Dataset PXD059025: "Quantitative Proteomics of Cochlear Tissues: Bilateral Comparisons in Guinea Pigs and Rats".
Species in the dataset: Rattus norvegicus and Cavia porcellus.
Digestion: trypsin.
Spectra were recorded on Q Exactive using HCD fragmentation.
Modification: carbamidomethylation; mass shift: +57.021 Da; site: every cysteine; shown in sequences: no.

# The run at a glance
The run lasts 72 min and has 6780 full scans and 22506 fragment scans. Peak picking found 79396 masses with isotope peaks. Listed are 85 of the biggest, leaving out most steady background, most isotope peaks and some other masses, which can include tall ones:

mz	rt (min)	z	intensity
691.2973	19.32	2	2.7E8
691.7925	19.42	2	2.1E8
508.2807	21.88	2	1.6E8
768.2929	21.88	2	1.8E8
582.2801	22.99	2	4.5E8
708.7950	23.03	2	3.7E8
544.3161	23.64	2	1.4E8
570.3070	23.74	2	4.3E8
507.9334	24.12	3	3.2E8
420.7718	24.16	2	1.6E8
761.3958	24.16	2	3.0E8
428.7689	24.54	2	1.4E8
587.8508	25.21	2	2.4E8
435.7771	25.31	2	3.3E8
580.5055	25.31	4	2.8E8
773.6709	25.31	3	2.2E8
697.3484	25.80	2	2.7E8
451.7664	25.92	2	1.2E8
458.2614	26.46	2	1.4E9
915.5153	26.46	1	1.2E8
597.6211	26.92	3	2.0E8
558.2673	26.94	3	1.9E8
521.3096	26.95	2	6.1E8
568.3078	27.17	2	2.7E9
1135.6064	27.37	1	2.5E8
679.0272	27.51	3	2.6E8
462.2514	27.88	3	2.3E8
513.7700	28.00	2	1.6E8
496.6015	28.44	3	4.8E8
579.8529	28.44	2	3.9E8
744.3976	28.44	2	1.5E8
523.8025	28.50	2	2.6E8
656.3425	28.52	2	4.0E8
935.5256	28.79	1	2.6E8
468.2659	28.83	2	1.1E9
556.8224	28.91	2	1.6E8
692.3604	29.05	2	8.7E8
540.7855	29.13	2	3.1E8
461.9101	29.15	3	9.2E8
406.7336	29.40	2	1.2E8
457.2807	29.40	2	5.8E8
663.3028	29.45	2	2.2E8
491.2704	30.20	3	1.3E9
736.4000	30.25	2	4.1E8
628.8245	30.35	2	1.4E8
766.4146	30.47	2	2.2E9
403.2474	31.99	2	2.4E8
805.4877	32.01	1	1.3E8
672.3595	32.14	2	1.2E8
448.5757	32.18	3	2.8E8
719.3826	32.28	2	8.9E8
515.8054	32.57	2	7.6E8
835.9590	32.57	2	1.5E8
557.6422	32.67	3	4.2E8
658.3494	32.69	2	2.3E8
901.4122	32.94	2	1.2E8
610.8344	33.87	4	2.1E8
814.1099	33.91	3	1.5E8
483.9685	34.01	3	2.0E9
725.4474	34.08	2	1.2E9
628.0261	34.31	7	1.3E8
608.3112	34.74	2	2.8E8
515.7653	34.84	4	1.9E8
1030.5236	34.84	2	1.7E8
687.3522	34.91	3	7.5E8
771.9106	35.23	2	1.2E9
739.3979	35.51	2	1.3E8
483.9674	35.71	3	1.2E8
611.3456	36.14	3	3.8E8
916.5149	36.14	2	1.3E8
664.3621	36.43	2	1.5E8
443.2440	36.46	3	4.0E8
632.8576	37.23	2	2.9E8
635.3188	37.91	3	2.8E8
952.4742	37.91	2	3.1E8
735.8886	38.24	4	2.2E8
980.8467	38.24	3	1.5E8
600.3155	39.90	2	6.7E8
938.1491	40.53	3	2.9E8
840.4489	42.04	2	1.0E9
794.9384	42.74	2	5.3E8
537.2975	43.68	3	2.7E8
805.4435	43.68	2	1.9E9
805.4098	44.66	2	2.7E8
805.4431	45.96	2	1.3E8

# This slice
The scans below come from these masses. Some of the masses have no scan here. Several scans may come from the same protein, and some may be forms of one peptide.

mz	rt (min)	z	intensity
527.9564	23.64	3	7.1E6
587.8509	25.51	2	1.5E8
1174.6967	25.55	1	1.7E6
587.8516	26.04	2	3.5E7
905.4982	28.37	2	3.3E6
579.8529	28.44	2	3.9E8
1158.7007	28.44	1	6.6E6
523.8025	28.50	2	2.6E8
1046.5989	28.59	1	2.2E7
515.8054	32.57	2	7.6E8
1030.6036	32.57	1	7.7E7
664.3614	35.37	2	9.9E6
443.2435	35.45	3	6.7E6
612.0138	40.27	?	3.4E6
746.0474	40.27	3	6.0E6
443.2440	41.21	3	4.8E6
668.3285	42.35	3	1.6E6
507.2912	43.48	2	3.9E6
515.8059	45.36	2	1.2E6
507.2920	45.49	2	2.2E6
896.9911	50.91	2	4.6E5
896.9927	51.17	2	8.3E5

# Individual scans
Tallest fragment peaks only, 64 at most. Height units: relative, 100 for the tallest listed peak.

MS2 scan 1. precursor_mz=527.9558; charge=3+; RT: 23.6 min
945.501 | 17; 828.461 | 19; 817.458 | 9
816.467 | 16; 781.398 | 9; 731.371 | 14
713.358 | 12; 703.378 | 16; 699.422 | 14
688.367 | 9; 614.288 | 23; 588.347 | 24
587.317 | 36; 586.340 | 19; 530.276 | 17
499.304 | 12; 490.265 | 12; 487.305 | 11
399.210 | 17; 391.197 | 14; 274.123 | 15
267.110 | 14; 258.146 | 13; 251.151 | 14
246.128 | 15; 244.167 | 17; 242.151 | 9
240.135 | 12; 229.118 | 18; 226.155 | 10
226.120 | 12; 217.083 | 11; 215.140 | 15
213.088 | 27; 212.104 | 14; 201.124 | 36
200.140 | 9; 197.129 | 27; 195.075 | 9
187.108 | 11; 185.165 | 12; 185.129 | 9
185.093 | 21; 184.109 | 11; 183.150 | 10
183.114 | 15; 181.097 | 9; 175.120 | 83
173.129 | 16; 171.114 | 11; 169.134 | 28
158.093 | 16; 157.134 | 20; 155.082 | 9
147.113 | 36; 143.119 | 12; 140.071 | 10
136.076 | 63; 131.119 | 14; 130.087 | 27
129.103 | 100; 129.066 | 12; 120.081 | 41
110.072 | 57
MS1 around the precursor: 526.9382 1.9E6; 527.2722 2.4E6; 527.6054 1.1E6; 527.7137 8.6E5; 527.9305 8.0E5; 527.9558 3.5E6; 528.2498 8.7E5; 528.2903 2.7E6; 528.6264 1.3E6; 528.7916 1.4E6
Fragment ions:
175.120: y1
110.072: imm H
587.317: y5
945.501: y8
816.467: y7
158.093: y1-NH3
246.128: a2
274.123: b2
391.197: y3
490.265: y4
688.367: y6
Assignment: LCILHEKTPVSER
ID confidence: 0.99

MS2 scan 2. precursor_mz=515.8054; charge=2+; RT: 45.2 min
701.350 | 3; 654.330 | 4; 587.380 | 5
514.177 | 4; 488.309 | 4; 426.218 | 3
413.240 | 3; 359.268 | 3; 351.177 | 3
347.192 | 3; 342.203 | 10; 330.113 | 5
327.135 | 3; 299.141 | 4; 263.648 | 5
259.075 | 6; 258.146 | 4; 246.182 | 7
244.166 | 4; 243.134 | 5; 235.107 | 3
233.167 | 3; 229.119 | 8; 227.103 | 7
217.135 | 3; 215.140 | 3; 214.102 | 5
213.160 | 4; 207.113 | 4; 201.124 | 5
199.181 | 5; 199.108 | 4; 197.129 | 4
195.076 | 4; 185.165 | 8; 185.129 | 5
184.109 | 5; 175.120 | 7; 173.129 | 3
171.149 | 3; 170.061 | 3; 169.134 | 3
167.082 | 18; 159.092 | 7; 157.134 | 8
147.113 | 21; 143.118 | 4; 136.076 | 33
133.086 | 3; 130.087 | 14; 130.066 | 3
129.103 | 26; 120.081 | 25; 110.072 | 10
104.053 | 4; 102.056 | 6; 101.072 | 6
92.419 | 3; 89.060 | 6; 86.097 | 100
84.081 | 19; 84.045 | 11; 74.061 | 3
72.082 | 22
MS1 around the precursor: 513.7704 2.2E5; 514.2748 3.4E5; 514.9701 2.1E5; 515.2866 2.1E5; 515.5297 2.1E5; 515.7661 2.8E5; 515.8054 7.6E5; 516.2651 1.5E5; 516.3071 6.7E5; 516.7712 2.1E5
Fragment ions:
86.097: imm L/I
129.103: y1-H2O
72.082: imm V
147.113: y1
84.081: imm K-NH3
130.087: y1-NH3
84.045: imm E-H2O
342.203: LVE internal
246.182: y2
101.072: a1
102.056: imm E
587.380: y5
654.330: b6-H2O
488.309: y4
104.053: imm M
359.268: y3
426.218: b4-H2O
413.240: ALVE internal
Assignment: QMALVELVK
ID confidence: 0.99

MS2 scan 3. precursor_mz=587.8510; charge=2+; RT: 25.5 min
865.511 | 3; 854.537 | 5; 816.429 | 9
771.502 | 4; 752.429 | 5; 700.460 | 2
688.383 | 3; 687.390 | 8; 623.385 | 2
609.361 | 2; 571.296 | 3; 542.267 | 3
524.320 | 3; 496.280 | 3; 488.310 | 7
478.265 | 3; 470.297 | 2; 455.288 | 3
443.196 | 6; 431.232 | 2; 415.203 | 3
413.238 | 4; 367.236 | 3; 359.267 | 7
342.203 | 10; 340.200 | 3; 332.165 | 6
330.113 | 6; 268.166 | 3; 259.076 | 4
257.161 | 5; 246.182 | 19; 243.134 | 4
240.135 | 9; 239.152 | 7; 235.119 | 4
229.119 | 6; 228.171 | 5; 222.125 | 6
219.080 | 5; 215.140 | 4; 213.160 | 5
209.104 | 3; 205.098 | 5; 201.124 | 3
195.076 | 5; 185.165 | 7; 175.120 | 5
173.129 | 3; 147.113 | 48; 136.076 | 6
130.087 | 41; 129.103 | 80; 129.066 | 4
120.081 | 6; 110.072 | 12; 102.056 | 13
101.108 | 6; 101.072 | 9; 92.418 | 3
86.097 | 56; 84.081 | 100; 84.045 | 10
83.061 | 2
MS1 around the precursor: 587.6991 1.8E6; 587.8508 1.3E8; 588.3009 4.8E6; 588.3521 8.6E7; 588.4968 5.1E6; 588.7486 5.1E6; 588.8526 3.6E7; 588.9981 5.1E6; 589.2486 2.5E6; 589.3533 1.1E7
Relative to scan 2, the neutral mass is about 144.09 Da heavier. Recurring here: scan 2's y1, y2, y3 and y4.
Fragment ions:
84.081: imm K-NH3
129.103: y1-H2O
86.097: imm L/I
147.113: y1
130.087: y1-NH3
246.182: y2
102.056: imm E
84.045: imm E-H2O
342.203: LVE internal
816.429: b7
101.072: imm Q
240.135: b2-NH3
687.390: b6
239.152: b2-H2O
359.267: y3
488.310: y4
101.108: a1
332.165: M[Oxidation]AL internal
854.537: y8-CH4SO
257.161: b2
752.429: b7-CH4SO
228.171: y2-H2O
413.238: ALVE internal
771.502: y7
524.320: b5-CH4SO
571.296: b5-NH3
865.511: b8-CH4SO
455.288: LVEL internal
340.200: b3-CH4SO
470.297: y4-H2O
700.460: y6
431.232: M[Oxidation]ALV internal
623.385: b6-CH4SO
Assignment: KQM[Oxidation]ALVELVK
ID confidence: 0.99

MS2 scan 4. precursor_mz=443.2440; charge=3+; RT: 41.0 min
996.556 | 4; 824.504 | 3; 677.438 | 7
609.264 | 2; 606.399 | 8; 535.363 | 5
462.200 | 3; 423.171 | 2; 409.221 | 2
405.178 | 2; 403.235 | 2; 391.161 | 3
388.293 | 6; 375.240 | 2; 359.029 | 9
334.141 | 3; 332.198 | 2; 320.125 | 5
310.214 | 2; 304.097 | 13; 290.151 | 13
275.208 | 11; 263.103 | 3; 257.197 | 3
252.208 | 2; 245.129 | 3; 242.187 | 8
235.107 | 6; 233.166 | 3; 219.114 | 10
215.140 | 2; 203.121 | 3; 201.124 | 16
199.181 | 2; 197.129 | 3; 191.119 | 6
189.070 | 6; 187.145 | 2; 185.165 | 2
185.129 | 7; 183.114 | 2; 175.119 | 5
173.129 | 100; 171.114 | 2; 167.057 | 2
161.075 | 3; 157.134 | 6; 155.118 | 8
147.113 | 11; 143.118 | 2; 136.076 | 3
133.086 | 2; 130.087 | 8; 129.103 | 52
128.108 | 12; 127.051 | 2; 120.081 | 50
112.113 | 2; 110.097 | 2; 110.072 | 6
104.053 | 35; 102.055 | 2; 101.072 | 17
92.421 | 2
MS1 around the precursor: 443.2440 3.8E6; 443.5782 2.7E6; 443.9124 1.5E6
Fragment ions:
173.129: a2
129.103: y1-H2O
120.081: imm F
104.053: imm M
201.124: b2
304.097: MGD internal
290.151: FAA internal
275.208: y2
147.113: y1
219.114: FA internal
242.187: LK internal
130.087: y1-NH3
606.399: y5
677.438: y6
235.107: DF-CO internal
189.070: MG internal
388.293: y3
191.119: FA-CO internal
535.363: y4
320.125: GDF internal
996.556: y9
824.504: y7
257.197: y2-H2O
334.141: DFA internal
391.161: GDFA internal
161.075: MG-CO internal
263.103: DF internal
183.114: b2-H2O
405.178: DFAA internal
332.198: AFL internal
403.235: AAFL internal
Assignment: TVMGDFAAFLKK
ID confidence: 0.99

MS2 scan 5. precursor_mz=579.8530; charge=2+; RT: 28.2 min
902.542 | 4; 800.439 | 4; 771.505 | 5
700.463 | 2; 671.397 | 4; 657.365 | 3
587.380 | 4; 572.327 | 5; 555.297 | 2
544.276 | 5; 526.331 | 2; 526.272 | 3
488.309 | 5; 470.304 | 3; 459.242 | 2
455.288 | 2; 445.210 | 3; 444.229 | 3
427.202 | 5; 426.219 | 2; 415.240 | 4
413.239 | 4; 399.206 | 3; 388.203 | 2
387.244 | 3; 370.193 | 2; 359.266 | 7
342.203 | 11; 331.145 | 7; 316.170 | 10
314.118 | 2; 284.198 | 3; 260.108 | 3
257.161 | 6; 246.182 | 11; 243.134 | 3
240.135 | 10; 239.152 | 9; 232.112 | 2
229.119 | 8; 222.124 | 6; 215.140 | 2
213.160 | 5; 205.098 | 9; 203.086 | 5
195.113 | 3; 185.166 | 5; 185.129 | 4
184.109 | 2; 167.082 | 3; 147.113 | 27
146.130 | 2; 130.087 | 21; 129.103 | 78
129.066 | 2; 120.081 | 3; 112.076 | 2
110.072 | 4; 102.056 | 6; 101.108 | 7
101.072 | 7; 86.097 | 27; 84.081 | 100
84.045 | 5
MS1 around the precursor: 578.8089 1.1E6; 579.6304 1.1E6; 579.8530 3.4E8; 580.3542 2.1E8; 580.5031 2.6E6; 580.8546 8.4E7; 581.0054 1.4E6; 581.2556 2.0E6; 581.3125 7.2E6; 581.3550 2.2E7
Against scan 3, this peptide measures about 16.00 Da lighter. The peaks in common include that scan's b2, y1, y2, y3, y4, y6 and y7. Moved by the same mass: that scan's b6 to 671.397, b7 to 800.439.
Fragment ions:
84.081: imm K-NH3
129.103: y1-H2O
86.097: imm L/I
147.113: y1
130.087: y1-NH3
246.182: y2
342.203: LVE internal
240.135: b2-NH3
316.170: MAL internal
239.152: b2-H2O
101.072: imm Q
359.266: y3
331.145: QMA internal
101.108: a1
257.161: b2
102.056: imm E
572.327: b5
84.045: imm E-H2O
488.309: y4
771.505: y7
800.439: b7
413.239: ALVE internal
587.380: y5
902.542: y8
671.397: b6
415.240: MALV internal
444.229: QMAL internal
284.198: ALV internal
470.304: y4-H2O
455.288: LVEL internal
700.463: y6
555.297: b5-NH3
370.193: b3-H2O
388.203: b3
459.242: b4
Assignment: KQMALVELVK
ID confidence: 0.99

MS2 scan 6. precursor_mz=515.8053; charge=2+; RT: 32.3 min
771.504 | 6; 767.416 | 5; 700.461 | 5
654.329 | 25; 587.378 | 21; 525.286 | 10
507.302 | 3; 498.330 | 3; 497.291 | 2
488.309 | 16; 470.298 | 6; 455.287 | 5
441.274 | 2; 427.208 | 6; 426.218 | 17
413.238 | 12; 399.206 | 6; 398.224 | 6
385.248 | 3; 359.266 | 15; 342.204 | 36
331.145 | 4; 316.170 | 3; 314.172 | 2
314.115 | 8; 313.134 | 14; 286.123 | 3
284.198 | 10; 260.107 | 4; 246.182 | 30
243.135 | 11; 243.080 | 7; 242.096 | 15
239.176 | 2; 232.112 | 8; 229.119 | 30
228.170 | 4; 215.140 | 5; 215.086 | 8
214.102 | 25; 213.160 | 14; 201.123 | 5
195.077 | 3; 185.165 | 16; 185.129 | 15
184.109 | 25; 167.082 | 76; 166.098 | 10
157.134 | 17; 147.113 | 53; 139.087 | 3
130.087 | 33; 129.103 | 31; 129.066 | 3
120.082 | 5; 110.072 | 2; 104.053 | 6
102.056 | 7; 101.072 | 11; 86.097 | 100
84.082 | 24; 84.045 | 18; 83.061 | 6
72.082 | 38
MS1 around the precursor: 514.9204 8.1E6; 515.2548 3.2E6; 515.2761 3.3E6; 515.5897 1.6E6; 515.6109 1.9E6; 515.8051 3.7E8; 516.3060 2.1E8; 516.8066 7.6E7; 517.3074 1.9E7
The same precursor as scan 2, but 13 min earlier. Recurring here: scan 2's y1, y2, y3, y4 and y5.
Fragment ions:
86.097: imm L/I
147.113: y1
72.082: imm V
342.204: LVE internal
130.087: y1-NH3
129.103: y1-H2O
229.119: VE internal
246.182: y2
654.329: b6-H2O
84.082: imm K-NH3
587.378: y5
84.045: imm E-H2O
426.218: b4-H2O
157.134: AL-CO internal
185.165: LV-CO internal
488.309: y4
185.129: AL internal
242.096: b2-H2O
359.266: y3
313.134: b3-H2O
213.160: LV internal
413.238: ALVE internal
243.135: EL internal
101.072: a1
525.286: b5-H2O
284.198: ALV internal
314.115: b3-NH3
232.112: a2
102.056: imm E
243.080: b2-NH3
104.053: imm M
470.298: y4-H2O
771.504: y7
215.140: EL-CO internal
700.461: y6
767.416: b7-H2O
201.123: VE-CO internal
455.287: LVEL internal
228.170: y2-H2O
260.107: b2
331.145: b3
316.170: MAL internal
441.274: VELV internal
Assignment: QMALVELVK
ID confidence: 0.99

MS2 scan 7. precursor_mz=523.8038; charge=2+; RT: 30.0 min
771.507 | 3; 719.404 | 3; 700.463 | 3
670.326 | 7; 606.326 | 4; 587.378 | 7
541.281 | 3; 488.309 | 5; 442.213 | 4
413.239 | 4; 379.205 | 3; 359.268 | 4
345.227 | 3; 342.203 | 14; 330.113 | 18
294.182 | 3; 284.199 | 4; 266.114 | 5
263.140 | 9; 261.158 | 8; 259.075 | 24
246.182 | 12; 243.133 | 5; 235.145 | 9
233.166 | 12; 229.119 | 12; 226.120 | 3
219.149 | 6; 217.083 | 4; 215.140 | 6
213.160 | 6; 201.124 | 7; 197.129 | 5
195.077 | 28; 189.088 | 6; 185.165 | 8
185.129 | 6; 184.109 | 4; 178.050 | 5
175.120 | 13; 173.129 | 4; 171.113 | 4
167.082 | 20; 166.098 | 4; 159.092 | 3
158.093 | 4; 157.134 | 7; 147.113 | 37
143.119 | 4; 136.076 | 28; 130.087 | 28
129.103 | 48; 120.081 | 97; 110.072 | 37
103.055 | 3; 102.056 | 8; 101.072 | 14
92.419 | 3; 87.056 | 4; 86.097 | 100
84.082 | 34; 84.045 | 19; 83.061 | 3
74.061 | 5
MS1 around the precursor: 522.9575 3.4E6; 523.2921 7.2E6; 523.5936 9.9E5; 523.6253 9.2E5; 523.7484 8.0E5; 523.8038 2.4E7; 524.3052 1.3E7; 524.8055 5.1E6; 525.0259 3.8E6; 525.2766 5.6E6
Compared with scan 2, this peptide measures about 16.00 Da heavier. Shared peaks include scan 2's y1, y2, y3, y4 and y5.
Fragment ions:
86.097: imm L/I
129.103: y1-H2O
147.113: y1
84.082: imm K-NH3
130.087: y1-NH3
259.075: b2-NH3
84.045: imm E-H2O
330.113: b3-NH3
342.203: LVE internal
101.072: a1
246.182: y2
102.056: imm E
670.326: b6-H2O
587.378: y5
488.309: y4
413.239: ALVE internal
284.199: ALV internal
359.268: y3
442.213: b4-H2O
771.507: y7
541.281: b5-H2O
700.463: y6
Assignment: QM[Oxidation]ALVELVK
ID confidence: 0.99

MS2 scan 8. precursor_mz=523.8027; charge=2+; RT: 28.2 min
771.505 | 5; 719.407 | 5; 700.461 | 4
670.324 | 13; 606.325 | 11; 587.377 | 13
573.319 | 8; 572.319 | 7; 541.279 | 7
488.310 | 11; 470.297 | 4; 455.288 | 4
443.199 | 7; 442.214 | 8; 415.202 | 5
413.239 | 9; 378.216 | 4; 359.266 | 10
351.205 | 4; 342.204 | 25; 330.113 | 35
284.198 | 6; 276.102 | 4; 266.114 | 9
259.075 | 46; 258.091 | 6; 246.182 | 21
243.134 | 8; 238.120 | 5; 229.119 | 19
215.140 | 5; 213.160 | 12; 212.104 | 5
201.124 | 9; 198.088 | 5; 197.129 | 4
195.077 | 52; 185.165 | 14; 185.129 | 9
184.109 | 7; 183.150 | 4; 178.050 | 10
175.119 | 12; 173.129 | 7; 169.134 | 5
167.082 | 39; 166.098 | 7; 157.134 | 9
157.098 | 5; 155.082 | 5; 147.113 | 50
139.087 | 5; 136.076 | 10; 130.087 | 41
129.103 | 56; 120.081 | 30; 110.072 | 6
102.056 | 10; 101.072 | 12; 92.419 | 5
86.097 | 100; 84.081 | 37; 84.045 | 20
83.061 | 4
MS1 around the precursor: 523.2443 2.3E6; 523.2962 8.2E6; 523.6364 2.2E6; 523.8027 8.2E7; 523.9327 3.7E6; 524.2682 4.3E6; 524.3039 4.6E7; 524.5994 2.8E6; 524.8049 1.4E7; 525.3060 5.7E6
Same precursor as scan 7, but 2 min earlier. Recurring here: scan 7's y1, y2, y3, y4, y5, y6 and y7.
Fragment ions:
86.097: imm L/I
129.103: y1-H2O
147.113: y1
259.075: b2-NH3
130.087: y1-NH3
84.081: imm K-NH3
330.113: b3-NH3
342.204: LVE internal
246.182: y2
84.045: imm E-H2O
229.119: VE internal
185.165: LV-CO internal
670.324: b6-H2O
587.377: y5
213.160: LV internal
101.072: a1
488.310: y4
102.056: imm E
359.266: y3
413.239: ALVE internal
185.129: AL internal
201.124: VE-CO internal
157.134: AL-CO internal
442.214: b4-H2O
243.134: EL internal
541.279: b5-H2O
443.199: b4-NH3
284.198: ALV internal
258.091: b2-H2O
215.140: EL-CO internal
771.505: y7
212.104: b2-CH4SO
700.461: y6
470.297: y4-H2O
455.288: LVEL internal
276.102: b2
Assignment: QM[Oxidation]ALVELVK
ID confidence: 0.99

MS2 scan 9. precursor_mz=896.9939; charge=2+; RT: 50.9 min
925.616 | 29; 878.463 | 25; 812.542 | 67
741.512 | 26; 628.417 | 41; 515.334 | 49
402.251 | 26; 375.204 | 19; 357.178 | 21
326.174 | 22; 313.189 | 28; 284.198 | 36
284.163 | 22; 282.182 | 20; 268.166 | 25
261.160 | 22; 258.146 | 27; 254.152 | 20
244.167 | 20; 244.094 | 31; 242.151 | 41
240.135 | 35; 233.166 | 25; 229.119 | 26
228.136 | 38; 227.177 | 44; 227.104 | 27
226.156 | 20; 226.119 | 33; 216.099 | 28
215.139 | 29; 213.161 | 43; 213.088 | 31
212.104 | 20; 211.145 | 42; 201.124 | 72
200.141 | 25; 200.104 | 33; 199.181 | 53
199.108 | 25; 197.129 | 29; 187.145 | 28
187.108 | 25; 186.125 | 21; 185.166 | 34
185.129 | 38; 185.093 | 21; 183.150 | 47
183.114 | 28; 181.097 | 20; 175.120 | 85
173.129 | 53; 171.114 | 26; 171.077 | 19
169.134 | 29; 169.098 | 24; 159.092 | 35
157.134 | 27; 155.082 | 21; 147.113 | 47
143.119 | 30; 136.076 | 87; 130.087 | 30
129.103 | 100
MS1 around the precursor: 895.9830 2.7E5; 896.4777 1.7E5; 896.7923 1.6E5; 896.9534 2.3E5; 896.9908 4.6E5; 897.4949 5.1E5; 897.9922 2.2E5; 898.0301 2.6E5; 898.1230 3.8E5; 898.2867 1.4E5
Fragment ions:
136.076: imm Y
201.124: b2
812.542: y7
173.129: a2
515.334: y4
628.417: y5
925.616: y8
183.114: b2-H2O
402.251: y3
741.512: y6
Assignment: LSCTENYLALILNRL
ID confidence: 0.98

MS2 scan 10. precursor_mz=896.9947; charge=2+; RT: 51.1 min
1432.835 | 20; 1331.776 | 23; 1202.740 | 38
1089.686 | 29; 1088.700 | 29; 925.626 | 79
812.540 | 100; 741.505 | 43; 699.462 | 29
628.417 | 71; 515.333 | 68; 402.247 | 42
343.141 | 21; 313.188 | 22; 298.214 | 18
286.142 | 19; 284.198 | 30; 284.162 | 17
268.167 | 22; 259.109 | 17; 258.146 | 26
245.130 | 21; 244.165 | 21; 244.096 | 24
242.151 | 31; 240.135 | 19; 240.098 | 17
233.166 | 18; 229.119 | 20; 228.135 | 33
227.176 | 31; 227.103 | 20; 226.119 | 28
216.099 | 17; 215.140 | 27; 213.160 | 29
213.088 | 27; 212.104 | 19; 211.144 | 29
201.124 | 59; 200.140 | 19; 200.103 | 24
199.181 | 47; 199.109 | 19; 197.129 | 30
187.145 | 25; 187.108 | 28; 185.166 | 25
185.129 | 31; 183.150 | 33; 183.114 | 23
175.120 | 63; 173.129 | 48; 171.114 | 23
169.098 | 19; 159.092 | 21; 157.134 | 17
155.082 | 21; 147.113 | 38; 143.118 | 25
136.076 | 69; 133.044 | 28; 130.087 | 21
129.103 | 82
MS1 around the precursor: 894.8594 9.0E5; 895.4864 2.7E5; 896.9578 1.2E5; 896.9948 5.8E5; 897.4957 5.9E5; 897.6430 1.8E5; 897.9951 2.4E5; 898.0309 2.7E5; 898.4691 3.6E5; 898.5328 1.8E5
The same precursor as scan 9 and at about the same time. Recurring here: scan 9's b2, y3, y4, y5, y6, y7 and y8.
Fragment ions:
812.540: y7
925.626: y8
628.417: y5
136.076: imm Y
515.333: y4
201.124: b2
173.129: a2
741.505: y6
402.247: y3
1202.740: y10
1088.700: y9
133.044: imm C(cam)
1331.776: y11
183.114: b2-H2O
343.141: b3-H2O
1432.835: y12
298.214: LAL internal
Assignment: LSCTENYLALILNRL
ID confidence: 0.99

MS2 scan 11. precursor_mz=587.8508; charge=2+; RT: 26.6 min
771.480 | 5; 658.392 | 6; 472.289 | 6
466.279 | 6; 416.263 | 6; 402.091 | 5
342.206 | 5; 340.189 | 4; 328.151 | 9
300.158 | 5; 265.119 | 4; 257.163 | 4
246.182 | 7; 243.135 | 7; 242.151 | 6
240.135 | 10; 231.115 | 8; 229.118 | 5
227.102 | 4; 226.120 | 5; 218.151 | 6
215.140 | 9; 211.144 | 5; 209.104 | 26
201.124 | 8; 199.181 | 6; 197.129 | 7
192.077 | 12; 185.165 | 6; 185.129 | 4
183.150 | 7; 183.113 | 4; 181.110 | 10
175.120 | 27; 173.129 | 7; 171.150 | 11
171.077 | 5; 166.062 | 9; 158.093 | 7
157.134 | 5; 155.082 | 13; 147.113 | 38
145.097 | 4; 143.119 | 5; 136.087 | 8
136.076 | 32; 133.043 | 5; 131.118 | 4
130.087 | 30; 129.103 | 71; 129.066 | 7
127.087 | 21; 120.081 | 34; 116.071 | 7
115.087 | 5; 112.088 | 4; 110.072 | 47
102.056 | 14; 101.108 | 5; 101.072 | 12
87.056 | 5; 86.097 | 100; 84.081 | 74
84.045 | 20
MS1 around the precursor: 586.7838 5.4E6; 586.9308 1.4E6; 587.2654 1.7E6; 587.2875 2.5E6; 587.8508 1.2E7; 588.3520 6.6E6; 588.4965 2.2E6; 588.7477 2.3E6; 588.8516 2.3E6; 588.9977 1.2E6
The same precursor as scan 3. Recurring here: that scan's b2, y1 and y2.
Fragment ions:
86.097: imm L/I
84.081: imm K-NH3
129.103: y1-H2O
147.113: y1
130.087: y1-NH3
84.045: imm E-H2O
102.056: imm E
101.072: imm Q
240.135: b2-NH3
246.182: y2
101.108: a1
257.163: b2
Assignment: KQM[Oxidation]ALVELVK
ID confidence: 0.90

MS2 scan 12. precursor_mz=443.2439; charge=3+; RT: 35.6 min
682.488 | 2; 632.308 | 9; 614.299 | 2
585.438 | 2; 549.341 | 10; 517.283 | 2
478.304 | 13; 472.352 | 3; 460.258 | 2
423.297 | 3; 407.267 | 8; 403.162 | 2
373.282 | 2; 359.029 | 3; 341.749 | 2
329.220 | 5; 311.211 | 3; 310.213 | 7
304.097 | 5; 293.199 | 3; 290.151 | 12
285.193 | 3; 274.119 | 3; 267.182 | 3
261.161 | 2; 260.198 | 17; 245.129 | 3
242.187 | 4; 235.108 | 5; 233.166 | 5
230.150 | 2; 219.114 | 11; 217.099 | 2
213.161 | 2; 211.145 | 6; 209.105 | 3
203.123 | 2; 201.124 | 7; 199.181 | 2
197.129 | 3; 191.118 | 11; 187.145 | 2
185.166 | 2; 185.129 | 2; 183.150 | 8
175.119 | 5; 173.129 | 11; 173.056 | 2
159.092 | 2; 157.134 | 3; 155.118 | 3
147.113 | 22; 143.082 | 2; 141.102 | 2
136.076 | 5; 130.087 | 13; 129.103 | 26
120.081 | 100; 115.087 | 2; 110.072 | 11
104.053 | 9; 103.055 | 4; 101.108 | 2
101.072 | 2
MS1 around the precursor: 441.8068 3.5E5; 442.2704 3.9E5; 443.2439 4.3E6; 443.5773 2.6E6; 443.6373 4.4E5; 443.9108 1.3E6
Fragment ions:
120.081: imm F
129.103: y1-H2O
147.113: y1
260.198: y2
130.087: y1-NH3
478.304: y4
290.151: FAA internal
173.129: TV-CO internal
219.114: FA internal
191.118: FA-CO internal
549.341: y5
632.308: b6
104.053: imm M
407.267: y3
201.124: TV internal
233.166: FL-CO internal
329.220: b3
304.097: MGD internal
242.187: y2-H2O
311.211: b3-H2O
460.258: b4
115.087: AA-CO internal
173.056: GD internal
230.150: b2
614.299: b6-H2O
101.108: a1
143.082: AA internal
517.283: b5
261.161: FL internal
Assignment: KTVMGDFAAFLK
ID confidence: 0.99

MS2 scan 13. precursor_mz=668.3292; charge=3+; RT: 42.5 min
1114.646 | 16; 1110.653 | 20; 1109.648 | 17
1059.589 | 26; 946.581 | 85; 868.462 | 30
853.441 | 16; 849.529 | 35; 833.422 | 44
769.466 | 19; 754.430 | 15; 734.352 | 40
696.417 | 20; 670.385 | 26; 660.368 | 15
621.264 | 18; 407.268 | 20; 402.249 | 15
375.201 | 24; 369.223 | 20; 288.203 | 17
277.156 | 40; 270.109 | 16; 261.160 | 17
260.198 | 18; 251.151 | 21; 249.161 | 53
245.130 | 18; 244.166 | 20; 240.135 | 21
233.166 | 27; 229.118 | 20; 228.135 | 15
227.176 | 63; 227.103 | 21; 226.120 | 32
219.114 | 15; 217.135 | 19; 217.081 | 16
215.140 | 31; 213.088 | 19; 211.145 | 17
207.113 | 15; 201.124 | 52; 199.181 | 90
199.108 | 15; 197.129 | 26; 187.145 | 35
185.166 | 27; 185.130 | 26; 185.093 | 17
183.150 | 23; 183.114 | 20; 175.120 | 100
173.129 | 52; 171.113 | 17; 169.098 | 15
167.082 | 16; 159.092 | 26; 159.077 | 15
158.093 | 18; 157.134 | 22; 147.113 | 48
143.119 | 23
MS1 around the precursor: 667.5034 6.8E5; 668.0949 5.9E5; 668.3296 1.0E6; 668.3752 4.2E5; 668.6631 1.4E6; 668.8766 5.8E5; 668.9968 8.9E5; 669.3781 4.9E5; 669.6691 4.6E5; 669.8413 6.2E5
Relative to scan 12, this peptide measures about 675.26 Da heavier. The peaks in common include scan 12's y1, y2 and y3.
Fragment ions:
147.113: y1
868.462: y8
407.268: y3
696.417: y6
260.198: y2
270.109: b3-H2O
159.077: b2
Assignment: ASEEQMKTVMGDFAAFLK
ID confidence: 0.90

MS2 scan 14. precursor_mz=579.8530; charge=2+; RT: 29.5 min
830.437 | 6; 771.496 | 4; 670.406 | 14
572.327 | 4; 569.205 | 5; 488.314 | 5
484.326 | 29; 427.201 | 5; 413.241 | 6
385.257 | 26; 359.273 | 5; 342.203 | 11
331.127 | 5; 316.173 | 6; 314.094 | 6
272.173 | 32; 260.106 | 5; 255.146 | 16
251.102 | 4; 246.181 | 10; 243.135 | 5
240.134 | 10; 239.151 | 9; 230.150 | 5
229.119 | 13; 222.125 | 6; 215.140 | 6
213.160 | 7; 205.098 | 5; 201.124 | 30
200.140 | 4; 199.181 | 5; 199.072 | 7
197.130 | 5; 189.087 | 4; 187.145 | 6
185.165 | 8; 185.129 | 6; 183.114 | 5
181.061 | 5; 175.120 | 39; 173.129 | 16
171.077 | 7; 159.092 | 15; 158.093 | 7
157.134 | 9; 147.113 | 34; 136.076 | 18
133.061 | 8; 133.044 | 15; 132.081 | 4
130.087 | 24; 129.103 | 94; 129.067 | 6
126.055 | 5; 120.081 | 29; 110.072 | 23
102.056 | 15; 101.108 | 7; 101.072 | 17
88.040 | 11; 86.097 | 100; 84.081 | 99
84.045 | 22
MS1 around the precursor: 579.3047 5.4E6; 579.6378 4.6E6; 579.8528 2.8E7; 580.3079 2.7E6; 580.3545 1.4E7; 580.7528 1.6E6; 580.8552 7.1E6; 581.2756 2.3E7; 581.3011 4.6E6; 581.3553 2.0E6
Same precursor as scan 5. Recurring here: scan 5's b5, y1, y2, y4 and y7.
Fragment ions:
86.097: imm L/I
84.081: imm K-NH3
129.103: y1-H2O
147.113: y1
130.087: y1-NH3
84.045: imm E-H2O
101.072: imm Q
102.056: imm E
342.203: LVE internal
246.181: y2
240.134: b2-NH3
239.151: b2-H2O
101.108: a1
413.241: ALVE internal
488.314: y4
771.496: y7
572.327: b5
Assignment: KQMALVELVK
ID confidence: 0.99

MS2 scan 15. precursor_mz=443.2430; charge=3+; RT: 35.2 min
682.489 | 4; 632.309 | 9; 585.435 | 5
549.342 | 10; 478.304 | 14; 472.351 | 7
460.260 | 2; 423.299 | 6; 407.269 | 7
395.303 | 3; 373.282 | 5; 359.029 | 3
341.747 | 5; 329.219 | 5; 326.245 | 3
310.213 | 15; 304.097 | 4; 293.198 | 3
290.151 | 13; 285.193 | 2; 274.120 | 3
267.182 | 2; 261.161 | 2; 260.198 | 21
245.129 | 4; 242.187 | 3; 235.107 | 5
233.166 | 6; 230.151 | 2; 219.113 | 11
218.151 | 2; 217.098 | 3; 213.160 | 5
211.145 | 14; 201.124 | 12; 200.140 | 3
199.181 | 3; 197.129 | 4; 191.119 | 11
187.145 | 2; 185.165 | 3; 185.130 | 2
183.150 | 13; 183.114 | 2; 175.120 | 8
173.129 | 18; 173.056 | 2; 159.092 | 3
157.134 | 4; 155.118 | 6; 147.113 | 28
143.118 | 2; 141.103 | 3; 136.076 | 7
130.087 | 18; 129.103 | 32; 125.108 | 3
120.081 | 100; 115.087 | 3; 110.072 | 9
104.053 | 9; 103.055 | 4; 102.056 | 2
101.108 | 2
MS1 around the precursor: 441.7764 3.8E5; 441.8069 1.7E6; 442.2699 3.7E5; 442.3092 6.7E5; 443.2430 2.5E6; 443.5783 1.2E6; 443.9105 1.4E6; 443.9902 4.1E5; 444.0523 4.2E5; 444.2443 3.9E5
Same precursor as scan 12 and at about the same time. Recurring here: that scan's b3, b4, b6, y1, y2, y3, y4 and y5.
Fragment ions:
120.081: imm F
129.103: y1-H2O
147.113: y1
260.198: y2
130.087: y1-NH3
173.129: TV-CO internal
478.304: y4
290.151: FAA internal
201.124: TV internal
219.113: FA internal
191.119: FA-CO internal
549.342: y5
104.053: imm M
632.309: b6
407.269: y3
233.166: FL-CO internal
329.219: b3
304.097: MGD internal
242.187: y2-H2O
183.114: TV-H2O internal
173.056: GD internal
230.151: b2
460.260: b4
261.161: FL internal
101.108: a1
Assignment: KTVMGDFAAFLK
ID confidence: 0.99

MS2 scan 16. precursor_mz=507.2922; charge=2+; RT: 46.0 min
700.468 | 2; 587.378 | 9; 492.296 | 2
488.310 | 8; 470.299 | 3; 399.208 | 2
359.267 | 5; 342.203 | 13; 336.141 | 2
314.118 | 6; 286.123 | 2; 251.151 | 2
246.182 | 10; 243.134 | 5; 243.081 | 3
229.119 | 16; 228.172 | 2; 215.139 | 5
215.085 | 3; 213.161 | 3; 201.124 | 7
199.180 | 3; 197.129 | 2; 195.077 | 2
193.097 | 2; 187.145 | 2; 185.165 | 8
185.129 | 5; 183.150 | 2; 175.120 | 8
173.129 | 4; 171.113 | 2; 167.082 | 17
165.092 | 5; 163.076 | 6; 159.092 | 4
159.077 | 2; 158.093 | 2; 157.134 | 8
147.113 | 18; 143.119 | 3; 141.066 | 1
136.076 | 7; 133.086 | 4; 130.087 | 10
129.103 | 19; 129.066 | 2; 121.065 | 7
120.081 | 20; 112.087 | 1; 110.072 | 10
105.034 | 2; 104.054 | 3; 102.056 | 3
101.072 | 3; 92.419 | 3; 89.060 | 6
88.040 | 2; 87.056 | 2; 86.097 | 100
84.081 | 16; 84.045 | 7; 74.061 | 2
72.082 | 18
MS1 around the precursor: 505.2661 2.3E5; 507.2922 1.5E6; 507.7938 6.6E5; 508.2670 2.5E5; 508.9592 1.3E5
Compared with scan 6, this peptide measures about 17.03 Da lighter. Shared peaks include scan 6's y1, y2, y3, y4, y5 and y6. Shifted by that mass: that scan's b2 to 243.081, b3 to 314.118.
Fragment ions:
86.097: imm L/I
129.103: y1-H2O
147.113: y1
72.082: imm V
84.081: imm K-NH3
229.119: VE internal
342.203: LVE internal
130.087: y1-NH3
246.182: y2
587.378: y5
488.310: y4
157.134: AL-CO internal
185.165: LV-CO internal
84.045: a1
201.124: VE-CO internal
314.118: b3
359.267: y3
215.139: EL-CO internal
243.134: EL internal
185.129: AL internal
102.056: imm E
213.161: LV internal
104.054: imm M
470.299: y4-H2O
215.085: a2
243.081: b2
101.072: imm Q
286.123: a3
700.468: y6
228.172: y2-H2O
Assignment: [Gln->pyro-Glu]-QMALVELVK
ID confidence: 0.99

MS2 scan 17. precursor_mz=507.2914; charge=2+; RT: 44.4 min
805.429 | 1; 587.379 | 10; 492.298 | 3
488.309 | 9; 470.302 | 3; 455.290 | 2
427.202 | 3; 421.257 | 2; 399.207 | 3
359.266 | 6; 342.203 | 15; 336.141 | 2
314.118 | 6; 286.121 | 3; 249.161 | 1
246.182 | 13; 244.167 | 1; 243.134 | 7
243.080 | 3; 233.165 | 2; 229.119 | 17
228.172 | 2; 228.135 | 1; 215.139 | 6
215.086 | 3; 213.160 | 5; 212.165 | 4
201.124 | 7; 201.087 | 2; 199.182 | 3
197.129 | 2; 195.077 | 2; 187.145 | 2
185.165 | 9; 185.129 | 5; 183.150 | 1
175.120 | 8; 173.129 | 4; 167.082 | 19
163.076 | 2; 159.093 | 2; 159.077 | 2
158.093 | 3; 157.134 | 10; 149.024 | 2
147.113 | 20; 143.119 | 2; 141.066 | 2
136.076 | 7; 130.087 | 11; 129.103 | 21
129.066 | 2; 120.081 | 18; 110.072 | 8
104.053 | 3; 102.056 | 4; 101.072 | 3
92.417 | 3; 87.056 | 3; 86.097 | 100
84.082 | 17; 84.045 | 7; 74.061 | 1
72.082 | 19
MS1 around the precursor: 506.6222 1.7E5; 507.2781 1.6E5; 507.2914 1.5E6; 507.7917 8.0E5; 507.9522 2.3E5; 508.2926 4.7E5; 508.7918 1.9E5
The same precursor as scan 16, but 2 min earlier. Shared peaks include scan 16's b2, b3, y1, y2, y3, y4 and y5.
Fragment ions:
86.097: imm L/I
129.103: y1-H2O
147.113: y1
72.082: imm V
84.082: imm K-NH3
229.119: VE internal
342.203: LVE internal
246.182: y2
130.087: y1-NH3
587.379: y5
157.134: AL-CO internal
185.165: LV-CO internal
488.309: y4
84.045: a1
201.124: VE-CO internal
243.134: EL internal
314.118: b3
359.266: y3
215.139: EL-CO internal
185.129: AL internal
213.160: LV internal
102.056: imm E
470.302: y4-H2O
215.086: a2
427.202: b4
243.080: b2
104.053: imm M
286.121: a3
399.207: a4
101.072: imm Q
228.172: y2-H2O
455.290: LVEL internal
Assignment: [Gln->pyro-Glu]-QMALVELVK
ID confidence: 0.99

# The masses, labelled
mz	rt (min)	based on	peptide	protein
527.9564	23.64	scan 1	LCILHEKTPVSER	ALB
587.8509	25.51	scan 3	KQM[Oxidation]ALVELVK	ALB
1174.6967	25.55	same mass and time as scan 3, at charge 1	KQM[Oxidation]ALVELVK	ALB
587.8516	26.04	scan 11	KQM[Oxidation]ALVELVK	ALB
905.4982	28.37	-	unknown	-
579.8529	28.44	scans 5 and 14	KQMALVELVK	ALB
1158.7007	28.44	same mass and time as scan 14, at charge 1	KQMALVELVK	ALB
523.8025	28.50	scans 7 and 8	QM[Oxidation]ALVELVK	ALB
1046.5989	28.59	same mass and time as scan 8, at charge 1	QM[Oxidation]ALVELVK	ALB
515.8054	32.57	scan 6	QMALVELVK	ALB
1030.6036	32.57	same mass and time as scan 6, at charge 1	QMALVELVK	ALB
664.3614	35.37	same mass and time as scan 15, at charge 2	KTVMGDFAAFLK	ALB
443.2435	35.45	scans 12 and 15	KTVMGDFAAFLK	ALB
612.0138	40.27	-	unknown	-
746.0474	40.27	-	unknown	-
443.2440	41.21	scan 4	TVMGDFAAFLKK	ALB
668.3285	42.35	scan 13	ASEEQMKTVMGDFAAFLK	ALB
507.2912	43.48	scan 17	[Gln->pyro-Glu]-QMALVELVK	ALB
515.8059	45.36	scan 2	QMALVELVK	ALB
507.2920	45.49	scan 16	[Gln->pyro-Glu]-QMALVELVK	ALB
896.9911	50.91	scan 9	LSCTENYLALILNRL	ALB
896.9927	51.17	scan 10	LSCTENYLALILNRL	ALB

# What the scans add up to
- Scans 1, 2, 3, 4, 5, 6, 7, 8, 9, 10, 11, 12, 13, 14, 15, 16 and 17: 7 peptides of Albumin (ALB, Q6WDN9). These scans cover residues 470-496, 549-558 and 563-581 of its 608 residues.